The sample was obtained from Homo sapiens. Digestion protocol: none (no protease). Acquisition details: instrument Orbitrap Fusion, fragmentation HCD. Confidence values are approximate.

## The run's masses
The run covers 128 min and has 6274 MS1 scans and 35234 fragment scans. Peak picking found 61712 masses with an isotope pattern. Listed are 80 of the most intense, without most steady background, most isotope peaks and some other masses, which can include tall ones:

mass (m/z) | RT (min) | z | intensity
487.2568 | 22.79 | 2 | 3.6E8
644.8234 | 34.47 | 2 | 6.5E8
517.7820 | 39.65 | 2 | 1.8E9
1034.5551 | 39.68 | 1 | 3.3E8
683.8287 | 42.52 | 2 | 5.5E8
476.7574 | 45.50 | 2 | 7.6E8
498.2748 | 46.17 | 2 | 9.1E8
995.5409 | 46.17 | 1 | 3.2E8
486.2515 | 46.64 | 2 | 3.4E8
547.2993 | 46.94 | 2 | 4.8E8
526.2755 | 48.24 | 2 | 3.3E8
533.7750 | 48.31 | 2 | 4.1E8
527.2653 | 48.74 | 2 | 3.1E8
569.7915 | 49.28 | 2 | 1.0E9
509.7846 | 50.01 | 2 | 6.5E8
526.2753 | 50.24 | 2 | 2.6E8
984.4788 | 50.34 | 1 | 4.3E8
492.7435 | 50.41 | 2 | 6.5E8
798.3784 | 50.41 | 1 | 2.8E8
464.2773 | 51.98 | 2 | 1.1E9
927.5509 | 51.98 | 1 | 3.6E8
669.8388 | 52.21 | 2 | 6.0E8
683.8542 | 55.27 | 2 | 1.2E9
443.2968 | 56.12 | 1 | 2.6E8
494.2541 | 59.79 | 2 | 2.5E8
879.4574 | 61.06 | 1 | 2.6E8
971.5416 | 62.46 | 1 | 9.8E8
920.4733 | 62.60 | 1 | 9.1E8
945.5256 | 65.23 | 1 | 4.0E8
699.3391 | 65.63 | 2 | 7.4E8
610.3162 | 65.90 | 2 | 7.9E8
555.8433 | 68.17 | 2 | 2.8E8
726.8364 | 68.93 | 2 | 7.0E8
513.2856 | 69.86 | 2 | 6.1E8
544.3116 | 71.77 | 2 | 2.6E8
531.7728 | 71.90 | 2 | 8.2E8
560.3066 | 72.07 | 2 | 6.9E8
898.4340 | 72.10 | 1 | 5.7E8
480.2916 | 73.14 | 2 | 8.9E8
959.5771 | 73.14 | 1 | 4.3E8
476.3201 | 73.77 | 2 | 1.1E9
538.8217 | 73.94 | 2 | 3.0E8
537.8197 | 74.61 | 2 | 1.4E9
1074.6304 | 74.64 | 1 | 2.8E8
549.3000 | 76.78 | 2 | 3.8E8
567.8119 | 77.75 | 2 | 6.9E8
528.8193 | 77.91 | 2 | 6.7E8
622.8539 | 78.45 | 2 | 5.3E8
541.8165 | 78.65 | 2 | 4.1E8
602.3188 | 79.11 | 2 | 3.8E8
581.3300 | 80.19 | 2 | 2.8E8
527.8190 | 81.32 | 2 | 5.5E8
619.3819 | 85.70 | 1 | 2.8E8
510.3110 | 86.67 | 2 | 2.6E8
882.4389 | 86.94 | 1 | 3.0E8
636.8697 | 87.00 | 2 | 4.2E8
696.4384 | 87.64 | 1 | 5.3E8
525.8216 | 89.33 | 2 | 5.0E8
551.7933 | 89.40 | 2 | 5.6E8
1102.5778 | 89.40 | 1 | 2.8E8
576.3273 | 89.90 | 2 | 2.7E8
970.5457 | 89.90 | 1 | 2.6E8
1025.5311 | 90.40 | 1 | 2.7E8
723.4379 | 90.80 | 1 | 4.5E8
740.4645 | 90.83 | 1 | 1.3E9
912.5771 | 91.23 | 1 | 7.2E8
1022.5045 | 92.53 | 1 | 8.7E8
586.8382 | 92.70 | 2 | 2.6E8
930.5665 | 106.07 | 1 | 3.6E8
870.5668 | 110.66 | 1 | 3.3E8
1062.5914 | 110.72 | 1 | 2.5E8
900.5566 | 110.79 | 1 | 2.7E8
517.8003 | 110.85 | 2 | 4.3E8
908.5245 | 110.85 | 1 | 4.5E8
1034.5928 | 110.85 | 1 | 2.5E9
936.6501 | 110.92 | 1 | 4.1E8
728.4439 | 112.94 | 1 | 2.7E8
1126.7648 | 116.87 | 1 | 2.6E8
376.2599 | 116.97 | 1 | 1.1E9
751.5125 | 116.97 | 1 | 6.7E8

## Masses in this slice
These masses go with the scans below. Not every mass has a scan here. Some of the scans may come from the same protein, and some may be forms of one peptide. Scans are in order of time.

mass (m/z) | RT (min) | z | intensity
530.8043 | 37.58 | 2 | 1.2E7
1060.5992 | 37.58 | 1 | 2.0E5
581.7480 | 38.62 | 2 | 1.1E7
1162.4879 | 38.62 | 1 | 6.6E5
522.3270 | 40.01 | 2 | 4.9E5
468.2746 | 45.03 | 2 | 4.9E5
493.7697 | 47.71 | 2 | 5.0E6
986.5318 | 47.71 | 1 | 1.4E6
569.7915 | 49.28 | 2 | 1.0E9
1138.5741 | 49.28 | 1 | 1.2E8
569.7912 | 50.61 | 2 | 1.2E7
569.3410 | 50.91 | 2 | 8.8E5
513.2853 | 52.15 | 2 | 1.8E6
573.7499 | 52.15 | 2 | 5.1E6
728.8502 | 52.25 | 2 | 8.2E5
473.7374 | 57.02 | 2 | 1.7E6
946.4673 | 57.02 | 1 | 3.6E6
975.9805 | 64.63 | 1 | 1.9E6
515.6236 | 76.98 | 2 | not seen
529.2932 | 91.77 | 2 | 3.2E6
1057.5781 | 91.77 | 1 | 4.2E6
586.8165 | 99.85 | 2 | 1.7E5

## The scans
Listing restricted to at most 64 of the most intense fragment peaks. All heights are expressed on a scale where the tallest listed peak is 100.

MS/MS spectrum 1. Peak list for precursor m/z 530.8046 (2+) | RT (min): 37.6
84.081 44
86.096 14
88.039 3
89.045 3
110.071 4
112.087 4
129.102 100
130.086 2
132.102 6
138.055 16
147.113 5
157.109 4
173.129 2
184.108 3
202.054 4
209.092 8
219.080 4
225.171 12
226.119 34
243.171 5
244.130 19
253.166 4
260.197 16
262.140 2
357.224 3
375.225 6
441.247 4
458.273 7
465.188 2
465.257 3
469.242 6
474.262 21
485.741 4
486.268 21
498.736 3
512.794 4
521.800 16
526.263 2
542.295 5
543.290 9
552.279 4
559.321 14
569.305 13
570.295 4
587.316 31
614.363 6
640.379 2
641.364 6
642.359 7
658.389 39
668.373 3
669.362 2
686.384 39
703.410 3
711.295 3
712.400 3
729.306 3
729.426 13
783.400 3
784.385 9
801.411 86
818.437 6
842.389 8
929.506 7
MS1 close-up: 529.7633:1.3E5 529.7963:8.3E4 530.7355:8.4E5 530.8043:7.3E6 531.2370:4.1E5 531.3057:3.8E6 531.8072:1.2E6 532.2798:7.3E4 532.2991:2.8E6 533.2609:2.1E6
Best candidate: RLSETVDKL, probability 99%
Peaks accounted for: 84.081 -> immonium K-NH3, 86.096 -> immonium L/I, 88.039 -> immonium D, 112.087 -> immonium R-NH3, 132.102 -> y1, 243.171 -> y2-NH3, 253.166 -> b2-NH3, 260.197 -> y2, 357.224 -> b3, 375.225 -> y3, 458.273 -> a4, 465.257 -> b8^2, 469.242 -> b4-NH3, 486.268 -> b4, 521.800 -> parent-H2O^2, 559.321 -> a5, 569.305 -> b5-H2O, 570.295 -> b5-NH3, 587.316 -> b5, 658.389 -> a6, 668.373 -> b6-H2O, 669.362 -> b6-NH3, 686.384 -> b6, 783.400 -> b7-H2O, 784.385 -> b7-NH3, 801.411 -> b7, 929.506 -> b8

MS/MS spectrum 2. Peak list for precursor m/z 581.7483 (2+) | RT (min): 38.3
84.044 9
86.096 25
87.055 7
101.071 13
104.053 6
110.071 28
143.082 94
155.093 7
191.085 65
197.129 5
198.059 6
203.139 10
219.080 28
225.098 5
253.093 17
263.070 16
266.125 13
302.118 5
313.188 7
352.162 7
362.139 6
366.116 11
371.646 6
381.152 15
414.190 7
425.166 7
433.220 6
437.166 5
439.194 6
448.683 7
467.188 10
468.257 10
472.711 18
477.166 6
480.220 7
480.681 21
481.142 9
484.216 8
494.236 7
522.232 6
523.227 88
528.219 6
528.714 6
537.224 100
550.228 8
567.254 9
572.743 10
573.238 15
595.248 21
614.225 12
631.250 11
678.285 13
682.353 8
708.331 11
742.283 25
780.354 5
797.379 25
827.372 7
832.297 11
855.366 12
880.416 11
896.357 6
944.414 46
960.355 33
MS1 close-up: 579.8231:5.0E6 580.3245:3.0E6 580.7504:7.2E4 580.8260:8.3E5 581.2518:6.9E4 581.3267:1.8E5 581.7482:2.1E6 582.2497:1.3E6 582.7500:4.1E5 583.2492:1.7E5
Best candidate: SMM(ox)DVDHQIA, probability 99%
Peaks accounted for: 84.044 -> immonium Q-NH3, 86.096 -> immonium L/I, 101.071 -> immonium Q, 104.053 -> immonium M, 110.071 -> immonium H, 191.085 -> a2, 203.139 -> y2, 219.080 -> b2, 225.098 -> internal-DH-CO, 253.093 -> internal-DH, 263.070 -> internal-M(ox)D, 266.125 -> internal-HQ, 302.118 -> b3-CH4SO, 313.188 -> y3-H2O, 352.162 -> internal-VDH, 362.139 -> internal-M(ox)DV, 366.116 -> b3, 381.152 -> internal-DHQ, 467.188 -> internal-DVDH, 468.257 -> y4, 472.711 -> y8^2, 477.166 -> internal-M(ox)DVD, 480.220 -> internal-VDHQ, 480.681 -> b8^2, 481.142 -> b4, 494.236 -> internal-DHQI, 528.219 -> b9-H2O^2, 528.714 -> b9-NH3^2, 537.224 -> b9^2, 572.743 -> parent-H2O^2, 573.238 -> parent-NH3^2, 682.353 -> y6, 780.354 -> y7-NH3, 797.379 -> y7, 832.297 -> b7, 880.416 -> y8-CH4SO, 896.357 -> b8-CH4SO, 944.414 -> y8, 960.355 -> b8

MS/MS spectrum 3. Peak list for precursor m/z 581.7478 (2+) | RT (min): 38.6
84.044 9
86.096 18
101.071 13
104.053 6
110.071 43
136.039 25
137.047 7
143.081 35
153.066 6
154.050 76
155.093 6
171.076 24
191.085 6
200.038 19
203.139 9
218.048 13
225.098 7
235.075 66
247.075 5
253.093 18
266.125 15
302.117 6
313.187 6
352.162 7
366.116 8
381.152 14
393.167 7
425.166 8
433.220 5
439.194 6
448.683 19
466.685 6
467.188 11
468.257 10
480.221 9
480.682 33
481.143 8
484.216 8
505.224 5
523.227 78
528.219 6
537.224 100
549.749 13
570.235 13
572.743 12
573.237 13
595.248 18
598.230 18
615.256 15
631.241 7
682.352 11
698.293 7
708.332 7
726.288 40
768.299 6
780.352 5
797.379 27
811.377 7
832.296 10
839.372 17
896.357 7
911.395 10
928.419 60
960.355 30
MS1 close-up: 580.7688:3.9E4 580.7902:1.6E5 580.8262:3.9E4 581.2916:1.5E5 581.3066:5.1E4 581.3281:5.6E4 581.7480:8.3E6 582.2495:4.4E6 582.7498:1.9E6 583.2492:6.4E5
The same precursor as scan 2 and at about the same time. A modification may sit on another residue here, which would move the fragments between the two sites. The peaks in common include that scan's b7, b8, b8^2, b9^2, y2, y4, y6 and y7.
Best candidate: SM(ox)MDVDHQIA, probability 99%
Peaks accounted for: 84.044 -> immonium Q-NH3, 86.096 -> immonium L/I, 101.071 -> immonium Q, 104.053 -> immonium M, 110.071 -> immonium H, 171.076 -> b2-CH4SO, 203.139 -> y2, 225.098 -> internal-DH-CO, 235.075 -> b2, 247.075 -> internal-MD, 253.093 -> internal-DH, 266.125 -> internal-HQ, 302.117 -> b3-CH4SO, 313.187 -> y3-H2O, 352.162 -> internal-VDH, 366.116 -> b3, 381.152 -> internal-DHQ, 467.188 -> internal-DVDH, 468.257 -> y4, 480.221 -> internal-VDHQ, 480.682 -> b8^2, 481.143 -> b4, 528.219 -> b9-H2O^2, 537.224 -> b9^2, 549.749 -> parent-CH4SO^2, 572.743 -> parent-H2O^2, 573.237 -> parent-NH3^2, 631.241 -> b6-CH4SO, 682.352 -> y6, 768.299 -> b7-CH4SO, 780.352 -> y7-NH3, 797.379 -> y7, 832.296 -> b7, 896.357 -> b8-CH4SO, 911.395 -> y8-NH3, 928.419 -> y8, 960.355 -> b8

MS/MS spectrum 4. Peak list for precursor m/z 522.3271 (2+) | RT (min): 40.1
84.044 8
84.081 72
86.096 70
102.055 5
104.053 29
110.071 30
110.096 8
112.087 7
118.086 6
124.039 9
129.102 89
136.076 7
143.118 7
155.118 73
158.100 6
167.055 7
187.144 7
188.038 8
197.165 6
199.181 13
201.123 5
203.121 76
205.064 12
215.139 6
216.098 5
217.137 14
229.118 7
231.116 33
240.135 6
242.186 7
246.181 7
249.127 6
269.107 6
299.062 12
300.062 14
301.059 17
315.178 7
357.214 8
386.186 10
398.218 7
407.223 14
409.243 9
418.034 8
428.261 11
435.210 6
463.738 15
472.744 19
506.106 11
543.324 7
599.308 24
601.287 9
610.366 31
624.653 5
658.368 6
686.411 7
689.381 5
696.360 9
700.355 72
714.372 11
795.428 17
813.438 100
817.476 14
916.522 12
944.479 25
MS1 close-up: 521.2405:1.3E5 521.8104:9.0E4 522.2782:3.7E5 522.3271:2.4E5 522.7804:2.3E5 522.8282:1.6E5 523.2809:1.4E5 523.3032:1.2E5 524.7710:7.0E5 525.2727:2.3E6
Best candidate: LLKDISQKV, probability 90%
Peaks accounted for: 84.044 -> immonium Q-NH3, 84.081 -> immonium K-NH3, 86.096 -> immonium L/I, 118.086 -> y1, 199.181 -> a2, 246.181 -> y2, 357.214 -> y3-NH3, 409.243 -> y7^2, 689.381 -> y6, 817.476 -> y7

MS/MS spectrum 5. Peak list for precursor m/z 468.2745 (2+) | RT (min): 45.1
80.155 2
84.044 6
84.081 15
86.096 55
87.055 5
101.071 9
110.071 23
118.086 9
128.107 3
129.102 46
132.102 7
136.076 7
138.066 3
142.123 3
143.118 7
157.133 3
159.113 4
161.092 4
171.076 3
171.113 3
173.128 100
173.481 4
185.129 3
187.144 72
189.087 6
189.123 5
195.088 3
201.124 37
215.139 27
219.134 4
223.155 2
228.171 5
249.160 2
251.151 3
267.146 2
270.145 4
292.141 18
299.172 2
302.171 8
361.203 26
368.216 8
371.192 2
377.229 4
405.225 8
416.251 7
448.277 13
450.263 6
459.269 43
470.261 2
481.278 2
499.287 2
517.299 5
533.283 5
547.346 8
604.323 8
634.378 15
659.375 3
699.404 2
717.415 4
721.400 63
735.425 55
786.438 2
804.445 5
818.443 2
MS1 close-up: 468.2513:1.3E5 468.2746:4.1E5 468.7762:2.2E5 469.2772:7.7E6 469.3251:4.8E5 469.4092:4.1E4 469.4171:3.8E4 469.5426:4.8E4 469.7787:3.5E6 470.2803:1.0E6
Best candidate: SLTSVKTSL, probability 99%
Peaks accounted for: 84.081 -> immonium K-NH3, 86.096 -> immonium L/I, 132.102 -> y1, 161.092 -> internal-TS-CO, 171.076 -> internal-TS-H2O, 173.128 -> a2, 187.144 -> internal-LT-CO, 189.087 -> internal-TS, 201.124 -> b2, 215.139 -> internal-LT, 219.134 -> y2, 228.171 -> internal-VK, 302.171 -> b3, 368.216 -> y7^2, 371.192 -> b4-H2O, 416.251 -> internal-TSVK, 448.277 -> y4, 459.269 -> parent-H2O^2, 470.261 -> b5-H2O, 547.346 -> y5, 634.378 -> y6, 699.404 -> b7-H2O, 717.415 -> b7, 735.425 -> y7, 786.438 -> b8-H2O, 804.445 -> b8

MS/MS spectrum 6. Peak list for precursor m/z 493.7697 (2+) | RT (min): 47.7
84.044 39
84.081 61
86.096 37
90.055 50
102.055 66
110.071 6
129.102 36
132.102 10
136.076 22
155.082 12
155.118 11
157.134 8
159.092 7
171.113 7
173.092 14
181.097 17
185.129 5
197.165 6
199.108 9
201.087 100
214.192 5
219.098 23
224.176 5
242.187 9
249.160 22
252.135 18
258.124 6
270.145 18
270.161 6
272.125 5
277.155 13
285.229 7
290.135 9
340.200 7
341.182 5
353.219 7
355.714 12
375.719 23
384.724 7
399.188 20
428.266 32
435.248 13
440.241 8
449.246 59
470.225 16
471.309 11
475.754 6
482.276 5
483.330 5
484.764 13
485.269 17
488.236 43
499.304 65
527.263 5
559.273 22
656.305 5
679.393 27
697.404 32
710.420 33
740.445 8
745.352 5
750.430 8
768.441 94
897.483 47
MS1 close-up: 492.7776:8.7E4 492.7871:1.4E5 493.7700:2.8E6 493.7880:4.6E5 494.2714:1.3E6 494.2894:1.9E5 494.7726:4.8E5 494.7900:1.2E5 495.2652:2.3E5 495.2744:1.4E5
Best candidate: KIWAPTAEA, probability 99%
Peaks accounted for: 84.044 -> immonium E-H2O, 84.081 -> immonium K-NH3, 86.096 -> immonium L/I, 90.055 -> y1, 102.055 -> immonium E, 155.082 -> internal-TA-H2O, 159.092 -> immonium W, 171.113 -> internal-PT-CO, 173.092 -> internal-TA, 181.097 -> internal-PT-H2O, 199.108 -> internal-PT, 201.087 -> y2-H2O, 214.192 -> a2, 219.098 -> y2, 224.176 -> b2-H2O, 242.187 -> b2, 252.135 -> internal-APT-H2O, 258.124 -> internal-WA, 270.145 -> internal-APT, 272.125 -> y3-H2O, 290.135 -> y3, 340.200 -> b6-H2O^2, 341.182 -> internal-APTA, 375.719 -> b7-H2O^2, 384.724 -> b7^2, 399.188 -> internal-PTAE, 428.266 -> b3, 440.241 -> b8-H2O^2, 449.246 -> b8^2, 470.225 -> y5-H2O, 471.309 -> a4, 482.276 -> b4-NH3, 484.764 -> parent-H2O^2, 488.236 -> y5, 499.304 -> b4, 559.273 -> y6, 679.393 -> b6-H2O, 697.404 -> b6, 740.445 -> a7, 745.352 -> y7, 750.430 -> b7-H2O, 768.441 -> b7, 897.483 -> b8

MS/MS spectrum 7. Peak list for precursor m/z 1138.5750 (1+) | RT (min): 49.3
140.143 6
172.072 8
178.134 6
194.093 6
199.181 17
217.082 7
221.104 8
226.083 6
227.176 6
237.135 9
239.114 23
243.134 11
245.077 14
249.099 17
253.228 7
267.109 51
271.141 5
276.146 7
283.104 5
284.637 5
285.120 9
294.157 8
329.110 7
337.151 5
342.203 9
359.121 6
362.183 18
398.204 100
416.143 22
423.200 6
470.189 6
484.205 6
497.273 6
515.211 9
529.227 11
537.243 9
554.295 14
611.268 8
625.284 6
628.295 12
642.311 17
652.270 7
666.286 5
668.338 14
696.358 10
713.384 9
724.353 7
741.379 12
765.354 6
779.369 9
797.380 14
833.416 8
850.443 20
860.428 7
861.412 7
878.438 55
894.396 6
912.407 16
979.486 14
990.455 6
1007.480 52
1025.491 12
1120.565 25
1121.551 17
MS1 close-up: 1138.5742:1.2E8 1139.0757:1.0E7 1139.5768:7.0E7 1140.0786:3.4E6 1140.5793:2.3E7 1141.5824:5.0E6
Best candidate: IIDENGVHEL, probability 99%
Peaks accounted for: 172.072 -> internal-NG, 199.181 -> a2, 217.082 -> internal-DE-CO, 227.176 -> b2, 237.135 -> internal-VH, 239.114 -> internal-HE-CO, 243.134 -> y2-H2O, 245.077 -> internal-DE, 249.099 -> internal-HE-H2O, 267.109 -> internal-HE, 271.141 -> internal-NGV, 294.157 -> internal-GVH, 342.203 -> b3, 359.121 -> internal-DEN, 398.204 -> y3, 416.143 -> internal-DENG, 423.200 -> internal-GVHE, 497.273 -> y4, 554.295 -> y5, 625.284 -> b6-NH3, 642.311 -> b6, 668.338 -> y6, 713.384 -> a7, 724.353 -> b7-NH3, 741.379 -> b7, 779.369 -> y7-H2O, 797.380 -> y7, 850.443 -> a8, 860.428 -> b8-H2O, 861.412 -> b8-NH3, 878.438 -> b8, 894.396 -> y8-H2O, 912.407 -> y8, 979.486 -> a9, 990.455 -> b9-NH3, 1007.480 -> b9, 1025.491 -> y9, 1120.565 -> parent-H2O, 1121.551 -> parent-NH3

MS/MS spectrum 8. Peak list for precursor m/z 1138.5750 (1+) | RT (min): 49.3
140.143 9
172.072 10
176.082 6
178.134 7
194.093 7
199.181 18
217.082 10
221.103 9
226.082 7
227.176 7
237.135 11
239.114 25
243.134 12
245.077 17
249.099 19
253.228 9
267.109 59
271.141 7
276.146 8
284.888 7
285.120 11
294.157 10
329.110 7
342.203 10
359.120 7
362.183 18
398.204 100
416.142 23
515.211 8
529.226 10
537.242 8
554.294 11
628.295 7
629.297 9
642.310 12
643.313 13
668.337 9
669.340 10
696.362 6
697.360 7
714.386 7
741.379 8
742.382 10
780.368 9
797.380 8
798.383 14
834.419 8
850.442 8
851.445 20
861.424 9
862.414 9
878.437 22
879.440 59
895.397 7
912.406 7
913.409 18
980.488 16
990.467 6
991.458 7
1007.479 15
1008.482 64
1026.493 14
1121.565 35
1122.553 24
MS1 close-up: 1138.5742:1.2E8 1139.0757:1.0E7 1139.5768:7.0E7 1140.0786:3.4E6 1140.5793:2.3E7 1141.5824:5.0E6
The same precursor as scan 7 and at about the same time. Recurring here: scan 7's b7, b8, b9, y3, y5, y6, y7 and y8.
Best candidate: IIDENGVHEL, probability 99%
Peaks accounted for: 199.181 -> a2, 227.176 -> b2, 243.134 -> y2-H2O, 271.141 -> internal-NGV, 294.157 -> internal-GVH, 342.203 -> b3, 359.120 -> internal-DEN, 398.204 -> y3, 416.142 -> internal-DENG, 554.294 -> y5, 642.310 -> b6, 668.337 -> y6, 741.379 -> b7, 797.380 -> y7, 850.442 -> a8, 878.437 -> b8, 912.406 -> y8, 1007.479 -> b9

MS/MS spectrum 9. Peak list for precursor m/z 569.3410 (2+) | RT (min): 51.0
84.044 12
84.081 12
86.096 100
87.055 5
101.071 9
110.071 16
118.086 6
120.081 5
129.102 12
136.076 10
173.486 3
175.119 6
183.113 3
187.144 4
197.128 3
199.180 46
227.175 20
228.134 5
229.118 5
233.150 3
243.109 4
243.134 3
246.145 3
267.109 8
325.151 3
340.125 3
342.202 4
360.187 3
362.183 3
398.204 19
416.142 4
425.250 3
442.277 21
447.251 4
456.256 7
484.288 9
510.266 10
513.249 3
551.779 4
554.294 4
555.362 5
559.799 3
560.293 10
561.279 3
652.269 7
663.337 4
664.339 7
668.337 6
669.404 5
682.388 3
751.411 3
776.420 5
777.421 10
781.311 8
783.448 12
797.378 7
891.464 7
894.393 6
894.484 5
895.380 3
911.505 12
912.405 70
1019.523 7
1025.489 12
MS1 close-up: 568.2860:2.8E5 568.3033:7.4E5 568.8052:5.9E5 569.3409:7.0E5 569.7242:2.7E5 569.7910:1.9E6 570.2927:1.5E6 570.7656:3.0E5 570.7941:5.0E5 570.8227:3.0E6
Best candidate: LLQNNLPAVR, probability 99%
Peaks accounted for: 84.044 -> immonium Q-NH3, 86.096 -> immonium L/I, 87.055 -> immonium N, 101.071 -> immonium Q, 175.119 -> y1, 199.180 -> a2, 227.175 -> b2, 425.250 -> y4-NH3, 442.277 -> y4, 456.256 -> y8^2, 555.362 -> y5, 669.404 -> y6, 783.448 -> y7, 894.484 -> y8-NH3, 911.505 -> y8
Looks chimeric with: IIDENGVHEL [z=2] - 342.202 -> b3, 398.204 -> y3, 554.294 -> y5, 668.337 -> y6, 797.378 -> y7, 912.405 -> y8, 1025.489 -> y9

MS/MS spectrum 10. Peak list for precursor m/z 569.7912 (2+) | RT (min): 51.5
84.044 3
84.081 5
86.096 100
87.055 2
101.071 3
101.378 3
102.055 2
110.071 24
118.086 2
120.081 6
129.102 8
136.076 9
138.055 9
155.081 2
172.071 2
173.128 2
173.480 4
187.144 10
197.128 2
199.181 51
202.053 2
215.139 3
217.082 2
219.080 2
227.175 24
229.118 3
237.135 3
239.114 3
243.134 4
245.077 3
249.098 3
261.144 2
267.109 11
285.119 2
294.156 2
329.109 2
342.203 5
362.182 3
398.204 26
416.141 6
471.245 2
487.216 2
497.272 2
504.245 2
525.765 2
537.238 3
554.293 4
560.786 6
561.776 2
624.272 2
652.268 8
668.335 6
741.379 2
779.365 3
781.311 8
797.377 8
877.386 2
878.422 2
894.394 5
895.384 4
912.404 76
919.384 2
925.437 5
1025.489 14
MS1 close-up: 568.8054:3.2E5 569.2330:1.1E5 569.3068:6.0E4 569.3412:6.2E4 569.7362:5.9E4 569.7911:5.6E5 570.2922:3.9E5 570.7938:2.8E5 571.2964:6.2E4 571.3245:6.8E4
The same neutral mass as scan 7, in a different charge state, but 2 min later. The peaks in common include scan 7's b7, y3, y4, y5, y6, y7, y8 and y9.
Best candidate: IIDENGVHEL, probability 99%
Peaks accounted for: 84.044 -> immonium E-H2O, 86.096 -> immonium L/I, 87.055 -> immonium N, 102.055 -> immonium E, 110.071 -> immonium H, 172.071 -> internal-NG, 199.181 -> a2, 217.082 -> internal-DE-CO, 227.175 -> b2, 229.118 -> internal-ID, 237.135 -> internal-VH, 239.114 -> internal-HE-CO, 243.134 -> y2-H2O, 245.077 -> internal-DE, 249.098 -> internal-HE-H2O, 261.144 -> y2, 267.109 -> internal-HE, 294.156 -> internal-GVH, 342.203 -> b3, 398.204 -> y3, 416.141 -> internal-DENG, 471.245 -> b4, 497.272 -> y4, 504.245 -> b9^2, 554.293 -> y5, 560.786 -> parent-H2O^2, 668.335 -> y6, 741.379 -> b7, 779.365 -> y7-H2O, 797.377 -> y7, 894.394 -> y8-H2O, 895.384 -> y8-NH3, 912.404 -> y8, 1025.489 -> y9

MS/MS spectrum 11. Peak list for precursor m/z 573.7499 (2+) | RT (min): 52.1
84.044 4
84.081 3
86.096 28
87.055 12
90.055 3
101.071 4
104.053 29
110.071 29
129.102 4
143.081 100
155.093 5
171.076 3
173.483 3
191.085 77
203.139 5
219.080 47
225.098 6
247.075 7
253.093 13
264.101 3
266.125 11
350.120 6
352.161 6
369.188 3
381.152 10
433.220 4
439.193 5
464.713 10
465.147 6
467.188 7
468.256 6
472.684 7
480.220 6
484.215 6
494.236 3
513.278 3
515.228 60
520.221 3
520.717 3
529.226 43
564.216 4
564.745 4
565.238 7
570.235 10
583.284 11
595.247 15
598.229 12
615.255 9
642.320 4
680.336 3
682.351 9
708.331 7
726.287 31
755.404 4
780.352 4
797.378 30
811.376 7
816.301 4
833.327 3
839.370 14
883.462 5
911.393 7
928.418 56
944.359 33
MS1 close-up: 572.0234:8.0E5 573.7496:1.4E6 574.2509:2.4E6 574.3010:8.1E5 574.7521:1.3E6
Against scan 3, this peptide measures about 16.00 Da lighter. The peaks in common include that scan's y2, y4, y6, y7 and y8. Moved by the same mass: scan 3's b2 to 219.080, b3 to 350.120, b4 to 465.147, b7 to 816.301, b8 to 944.359.
Best candidate: SMMDVDHQIA, probability 99%
Peaks accounted for: 84.044 -> immonium Q-NH3, 86.096 -> immonium L/I, 90.055 -> y1, 101.071 -> immonium Q, 104.053 -> immonium M, 110.071 -> immonium H, 191.085 -> a2, 203.139 -> y2, 219.080 -> b2, 225.098 -> internal-DH-CO, 247.075 -> internal-MD, 253.093 -> internal-DH, 266.125 -> internal-HQ, 350.120 -> b3, 352.161 -> internal-VDH, 381.152 -> internal-DHQ, 464.713 -> y8^2, 465.147 -> b4, 467.188 -> internal-DVDH, 468.256 -> y4, 472.684 -> b8^2, 480.220 -> internal-VDHQ, 494.236 -> internal-DHQI, 520.221 -> b9-H2O^2, 520.717 -> b9-NH3^2, 529.226 -> b9^2, 564.216 -> b5, 564.745 -> parent-H2O^2, 565.238 -> parent-NH3^2, 583.284 -> y5, 682.351 -> y6, 780.352 -> y7-NH3, 797.378 -> y7, 816.301 -> b7, 911.393 -> y8-NH3, 928.418 -> y8, 944.359 -> b8
Looks chimeric with: RLQDEIQNM [z=2] - 264.101 -> y2, 513.278 -> b4, 642.320 -> b5, 755.404 -> b6, 883.462 -> b7

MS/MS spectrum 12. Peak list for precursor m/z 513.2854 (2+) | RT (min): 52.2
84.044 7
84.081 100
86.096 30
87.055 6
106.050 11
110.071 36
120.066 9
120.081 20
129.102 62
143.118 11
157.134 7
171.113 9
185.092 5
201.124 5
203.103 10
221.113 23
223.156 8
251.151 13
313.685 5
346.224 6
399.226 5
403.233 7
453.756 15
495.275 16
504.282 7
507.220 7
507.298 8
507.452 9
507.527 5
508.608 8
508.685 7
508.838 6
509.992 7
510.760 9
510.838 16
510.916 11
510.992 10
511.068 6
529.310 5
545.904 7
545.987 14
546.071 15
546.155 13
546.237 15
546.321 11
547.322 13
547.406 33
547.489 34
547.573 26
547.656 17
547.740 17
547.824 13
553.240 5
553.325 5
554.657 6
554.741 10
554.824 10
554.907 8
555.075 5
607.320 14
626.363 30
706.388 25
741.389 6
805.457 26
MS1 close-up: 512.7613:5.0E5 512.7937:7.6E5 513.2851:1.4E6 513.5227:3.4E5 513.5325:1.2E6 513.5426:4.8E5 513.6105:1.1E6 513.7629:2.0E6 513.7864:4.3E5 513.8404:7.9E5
Best candidate: HLIENVVTT, probability 99%
Peaks accounted for: 84.044 -> immonium E-H2O, 86.096 -> immonium L/I, 87.055 -> immonium N, 110.071 -> immonium H, 120.066 -> y1, 203.103 -> y2-H2O, 221.113 -> y2, 223.156 -> a2, 251.151 -> b2, 346.224 -> b3-H2O, 403.233 -> b7^2, 453.756 -> b8^2, 504.282 -> parent-H2O^2, 607.320 -> b5, 706.388 -> b6, 805.457 -> b7

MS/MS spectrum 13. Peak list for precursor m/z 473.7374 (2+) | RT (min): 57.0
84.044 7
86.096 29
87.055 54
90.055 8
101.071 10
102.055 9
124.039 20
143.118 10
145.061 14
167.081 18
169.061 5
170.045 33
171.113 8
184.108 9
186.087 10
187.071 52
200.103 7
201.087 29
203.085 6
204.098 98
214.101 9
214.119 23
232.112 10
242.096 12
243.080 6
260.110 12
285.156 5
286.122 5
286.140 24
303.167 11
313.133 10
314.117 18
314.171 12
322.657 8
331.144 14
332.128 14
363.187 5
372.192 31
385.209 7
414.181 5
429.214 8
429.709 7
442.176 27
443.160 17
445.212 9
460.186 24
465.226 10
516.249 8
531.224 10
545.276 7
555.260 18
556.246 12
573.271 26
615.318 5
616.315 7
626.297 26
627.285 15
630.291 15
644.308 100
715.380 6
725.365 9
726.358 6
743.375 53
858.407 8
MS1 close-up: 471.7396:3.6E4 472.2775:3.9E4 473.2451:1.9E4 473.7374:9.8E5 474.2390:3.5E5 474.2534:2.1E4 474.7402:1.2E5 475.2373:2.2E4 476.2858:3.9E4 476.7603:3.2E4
Best candidate: QMAEIAVNA, probability 99%
Peaks accounted for: 84.044 -> immonium E-H2O, 86.096 -> immonium L/I, 87.055 -> immonium N, 90.055 -> y1, 101.071 -> a1, 102.055 -> immonium E, 143.118 -> internal-AV-CO, 171.113 -> internal-AV, 186.087 -> y2-H2O, 187.071 -> y2-NH3, 201.087 -> internal-AE, 203.085 -> internal-MA, 204.098 -> y2, 214.119 -> internal-VN, 232.112 -> a2, 242.096 -> b2-H2O, 243.080 -> b2-NH3, 285.156 -> y3-H2O, 286.140 -> y3-NH3, 303.167 -> y3, 313.133 -> b3-H2O, 314.117 -> b3-NH3, 314.171 -> internal-AEI, 331.144 -> b3, 332.128 -> internal-MAE, 385.209 -> internal-AEIA, 442.176 -> b4-H2O, 443.160 -> b4-NH3, 445.212 -> internal-MAEI, 460.186 -> b4, 465.226 -> parent-NH3^2, 545.276 -> a5, 555.260 -> b5-H2O, 556.246 -> b5-NH3, 573.271 -> b5, 616.315 -> a6, 626.297 -> b6-H2O, 627.285 -> b6-NH3, 644.308 -> b6, 715.380 -> a7, 725.365 -> b7-H2O, 743.375 -> b7

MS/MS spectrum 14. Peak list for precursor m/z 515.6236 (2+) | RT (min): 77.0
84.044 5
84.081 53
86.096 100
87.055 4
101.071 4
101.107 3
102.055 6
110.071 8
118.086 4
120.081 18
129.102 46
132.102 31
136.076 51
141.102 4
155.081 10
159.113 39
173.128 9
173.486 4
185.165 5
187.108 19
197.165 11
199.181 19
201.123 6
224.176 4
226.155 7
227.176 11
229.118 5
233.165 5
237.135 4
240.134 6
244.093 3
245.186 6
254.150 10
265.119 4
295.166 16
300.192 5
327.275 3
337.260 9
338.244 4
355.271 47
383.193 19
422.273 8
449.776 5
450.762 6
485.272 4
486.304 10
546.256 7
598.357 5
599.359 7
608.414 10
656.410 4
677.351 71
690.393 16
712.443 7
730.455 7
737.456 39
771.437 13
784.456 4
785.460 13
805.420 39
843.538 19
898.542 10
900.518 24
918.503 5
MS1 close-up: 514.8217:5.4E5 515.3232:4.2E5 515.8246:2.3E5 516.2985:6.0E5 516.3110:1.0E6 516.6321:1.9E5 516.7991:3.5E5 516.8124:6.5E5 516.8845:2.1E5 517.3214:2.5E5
Best candidate: none found
Part of the spectrum fits: KLIPGVEYL [z=2] - 132.102 -> y1, 295.166 -> y2, 355.271 -> b3, 608.414 -> b6, 677.351 -> y6, 737.456 -> b7, 900.518 -> b8

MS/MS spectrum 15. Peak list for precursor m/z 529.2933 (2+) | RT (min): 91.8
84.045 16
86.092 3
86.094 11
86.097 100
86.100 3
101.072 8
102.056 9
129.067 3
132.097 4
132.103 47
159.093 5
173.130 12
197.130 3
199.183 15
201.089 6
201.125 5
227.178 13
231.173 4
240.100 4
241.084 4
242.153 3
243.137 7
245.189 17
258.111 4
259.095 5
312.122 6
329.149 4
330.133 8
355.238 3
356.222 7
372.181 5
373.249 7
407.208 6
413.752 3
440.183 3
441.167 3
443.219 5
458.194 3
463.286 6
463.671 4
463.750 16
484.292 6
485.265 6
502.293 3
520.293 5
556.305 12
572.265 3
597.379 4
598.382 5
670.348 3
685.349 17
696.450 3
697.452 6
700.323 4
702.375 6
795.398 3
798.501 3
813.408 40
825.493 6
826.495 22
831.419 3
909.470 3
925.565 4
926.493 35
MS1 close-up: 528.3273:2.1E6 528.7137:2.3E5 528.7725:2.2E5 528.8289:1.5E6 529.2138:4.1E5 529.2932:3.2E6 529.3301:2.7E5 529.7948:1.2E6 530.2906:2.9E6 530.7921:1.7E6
Best candidate: LLEEAEQLL, probability 99%
Peaks accounted for: 84.045 -> immonium E-H2O, 86.097 -> immonium L/I, 101.072 -> immonium Q, 102.056 -> immonium E, 132.103 -> y1, 199.183 -> a2, 201.089 -> internal-EA, 227.178 -> b2, 240.100 -> internal-EQ-H2O, 241.084 -> internal-EE-H2O, 242.153 -> internal-QL, 243.137 -> internal-LE, 245.189 -> y2, 258.111 -> internal-EQ, 259.095 -> internal-EE, 312.122 -> internal-EEA-H2O, 329.149 -> internal-AEQ, 330.133 -> internal-EEA, 355.238 -> y3-H2O, 356.222 -> b3, 372.181 -> internal-LEE, 373.249 -> y3, 443.219 -> internal-LEEA, 458.194 -> internal-EAEQ, 485.265 -> b4, 502.293 -> y4, 520.293 -> parent-H2O^2, 556.305 -> b5, 685.349 -> b6, 702.375 -> y6, 795.398 -> b7-H2O, 813.408 -> b7, 831.419 -> y7, 909.470 -> b8-NH3, 926.493 -> b8

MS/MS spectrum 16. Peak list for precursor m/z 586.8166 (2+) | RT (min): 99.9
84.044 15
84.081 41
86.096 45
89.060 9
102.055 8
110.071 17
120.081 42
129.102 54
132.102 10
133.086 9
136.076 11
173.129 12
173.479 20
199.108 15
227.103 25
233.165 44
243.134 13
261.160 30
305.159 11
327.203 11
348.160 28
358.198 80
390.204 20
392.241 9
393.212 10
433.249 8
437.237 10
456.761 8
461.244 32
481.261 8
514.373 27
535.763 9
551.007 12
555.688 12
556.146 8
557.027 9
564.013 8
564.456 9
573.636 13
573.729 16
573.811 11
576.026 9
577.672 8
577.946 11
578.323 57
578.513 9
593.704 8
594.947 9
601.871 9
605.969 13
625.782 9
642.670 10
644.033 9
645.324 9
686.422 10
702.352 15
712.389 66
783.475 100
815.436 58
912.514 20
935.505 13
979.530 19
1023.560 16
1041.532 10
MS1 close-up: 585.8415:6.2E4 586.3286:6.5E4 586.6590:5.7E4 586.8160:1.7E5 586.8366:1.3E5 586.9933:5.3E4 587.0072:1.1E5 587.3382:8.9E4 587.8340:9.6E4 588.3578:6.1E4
Best candidate: SLM(ox)IPSGLPEL, probability 99%
Peaks accounted for: 84.044 -> immonium E-H2O, 86.096 -> immonium L/I, 102.055 -> immonium E, 132.102 -> y1, 173.129 -> a2, 243.134 -> y2-H2O, 348.160 -> b3, 358.198 -> y3, 433.249 -> a4, 461.244 -> b4, 645.324 -> b6, 702.352 -> b7, 712.389 -> y7, 815.436 -> b8, 1041.532 -> b10

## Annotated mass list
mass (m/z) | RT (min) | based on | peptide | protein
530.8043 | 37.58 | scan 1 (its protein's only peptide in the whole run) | RLSETVDKL | PPFIA3 (rests on one peptide)
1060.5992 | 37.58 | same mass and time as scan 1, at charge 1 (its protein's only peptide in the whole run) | RLSETVDKL | PPFIA3 (rests on one peptide)
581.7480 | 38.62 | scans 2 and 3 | SM(ox)MDVDHQIA | CCT5
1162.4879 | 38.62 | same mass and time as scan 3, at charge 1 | SM(ox)MDVDHQIA | CCT5
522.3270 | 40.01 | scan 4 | LLKDISQKV | LAMB1
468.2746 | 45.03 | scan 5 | SLTSVKTSL | PROM1
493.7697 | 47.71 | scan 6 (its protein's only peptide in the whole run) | KIWAPTAEA | DCAF8 (rests on one peptide)
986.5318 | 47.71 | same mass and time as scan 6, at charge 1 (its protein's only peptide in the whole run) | KIWAPTAEA | DCAF8 (rests on one peptide)
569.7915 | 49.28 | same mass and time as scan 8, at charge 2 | IIDENGVHEL | UAP1
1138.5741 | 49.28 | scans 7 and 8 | IIDENGVHEL | UAP1
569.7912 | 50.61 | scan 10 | IIDENGVHEL | UAP1
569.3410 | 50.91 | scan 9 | LLQNNLPAVR | CCT5
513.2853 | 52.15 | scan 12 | HLIENVVTT | LAMB1
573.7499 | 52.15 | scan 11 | SMMDVDHQIA | CCT5
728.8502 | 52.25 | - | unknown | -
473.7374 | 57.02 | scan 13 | QMAEIAVNA | CCT5
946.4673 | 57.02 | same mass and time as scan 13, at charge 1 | QMAEIAVNA | CCT5
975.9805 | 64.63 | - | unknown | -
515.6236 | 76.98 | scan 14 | unknown | -
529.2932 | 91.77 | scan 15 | LLEEAEQLL | CCT5
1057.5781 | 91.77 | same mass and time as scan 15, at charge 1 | LLEEAEQLL | CCT5
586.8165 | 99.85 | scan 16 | SLM(ox)IPSGLPEL | PIK3C2A

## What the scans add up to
- Scans 2, 3, 9, 11, 13 and 15: 4 peptides of T-complex protein 1 subunit epsilon (CCT5, P48643). These scans cover residues 79-88, 116-124, 184-192 and 314-323 of its 541 residues.
- Scans 4 and 12: 2 peptides of Laminin subunit beta-1 (LAMB1, P07942). These scans cover residues 94-102 and 1771-1779 of its 1786 residues.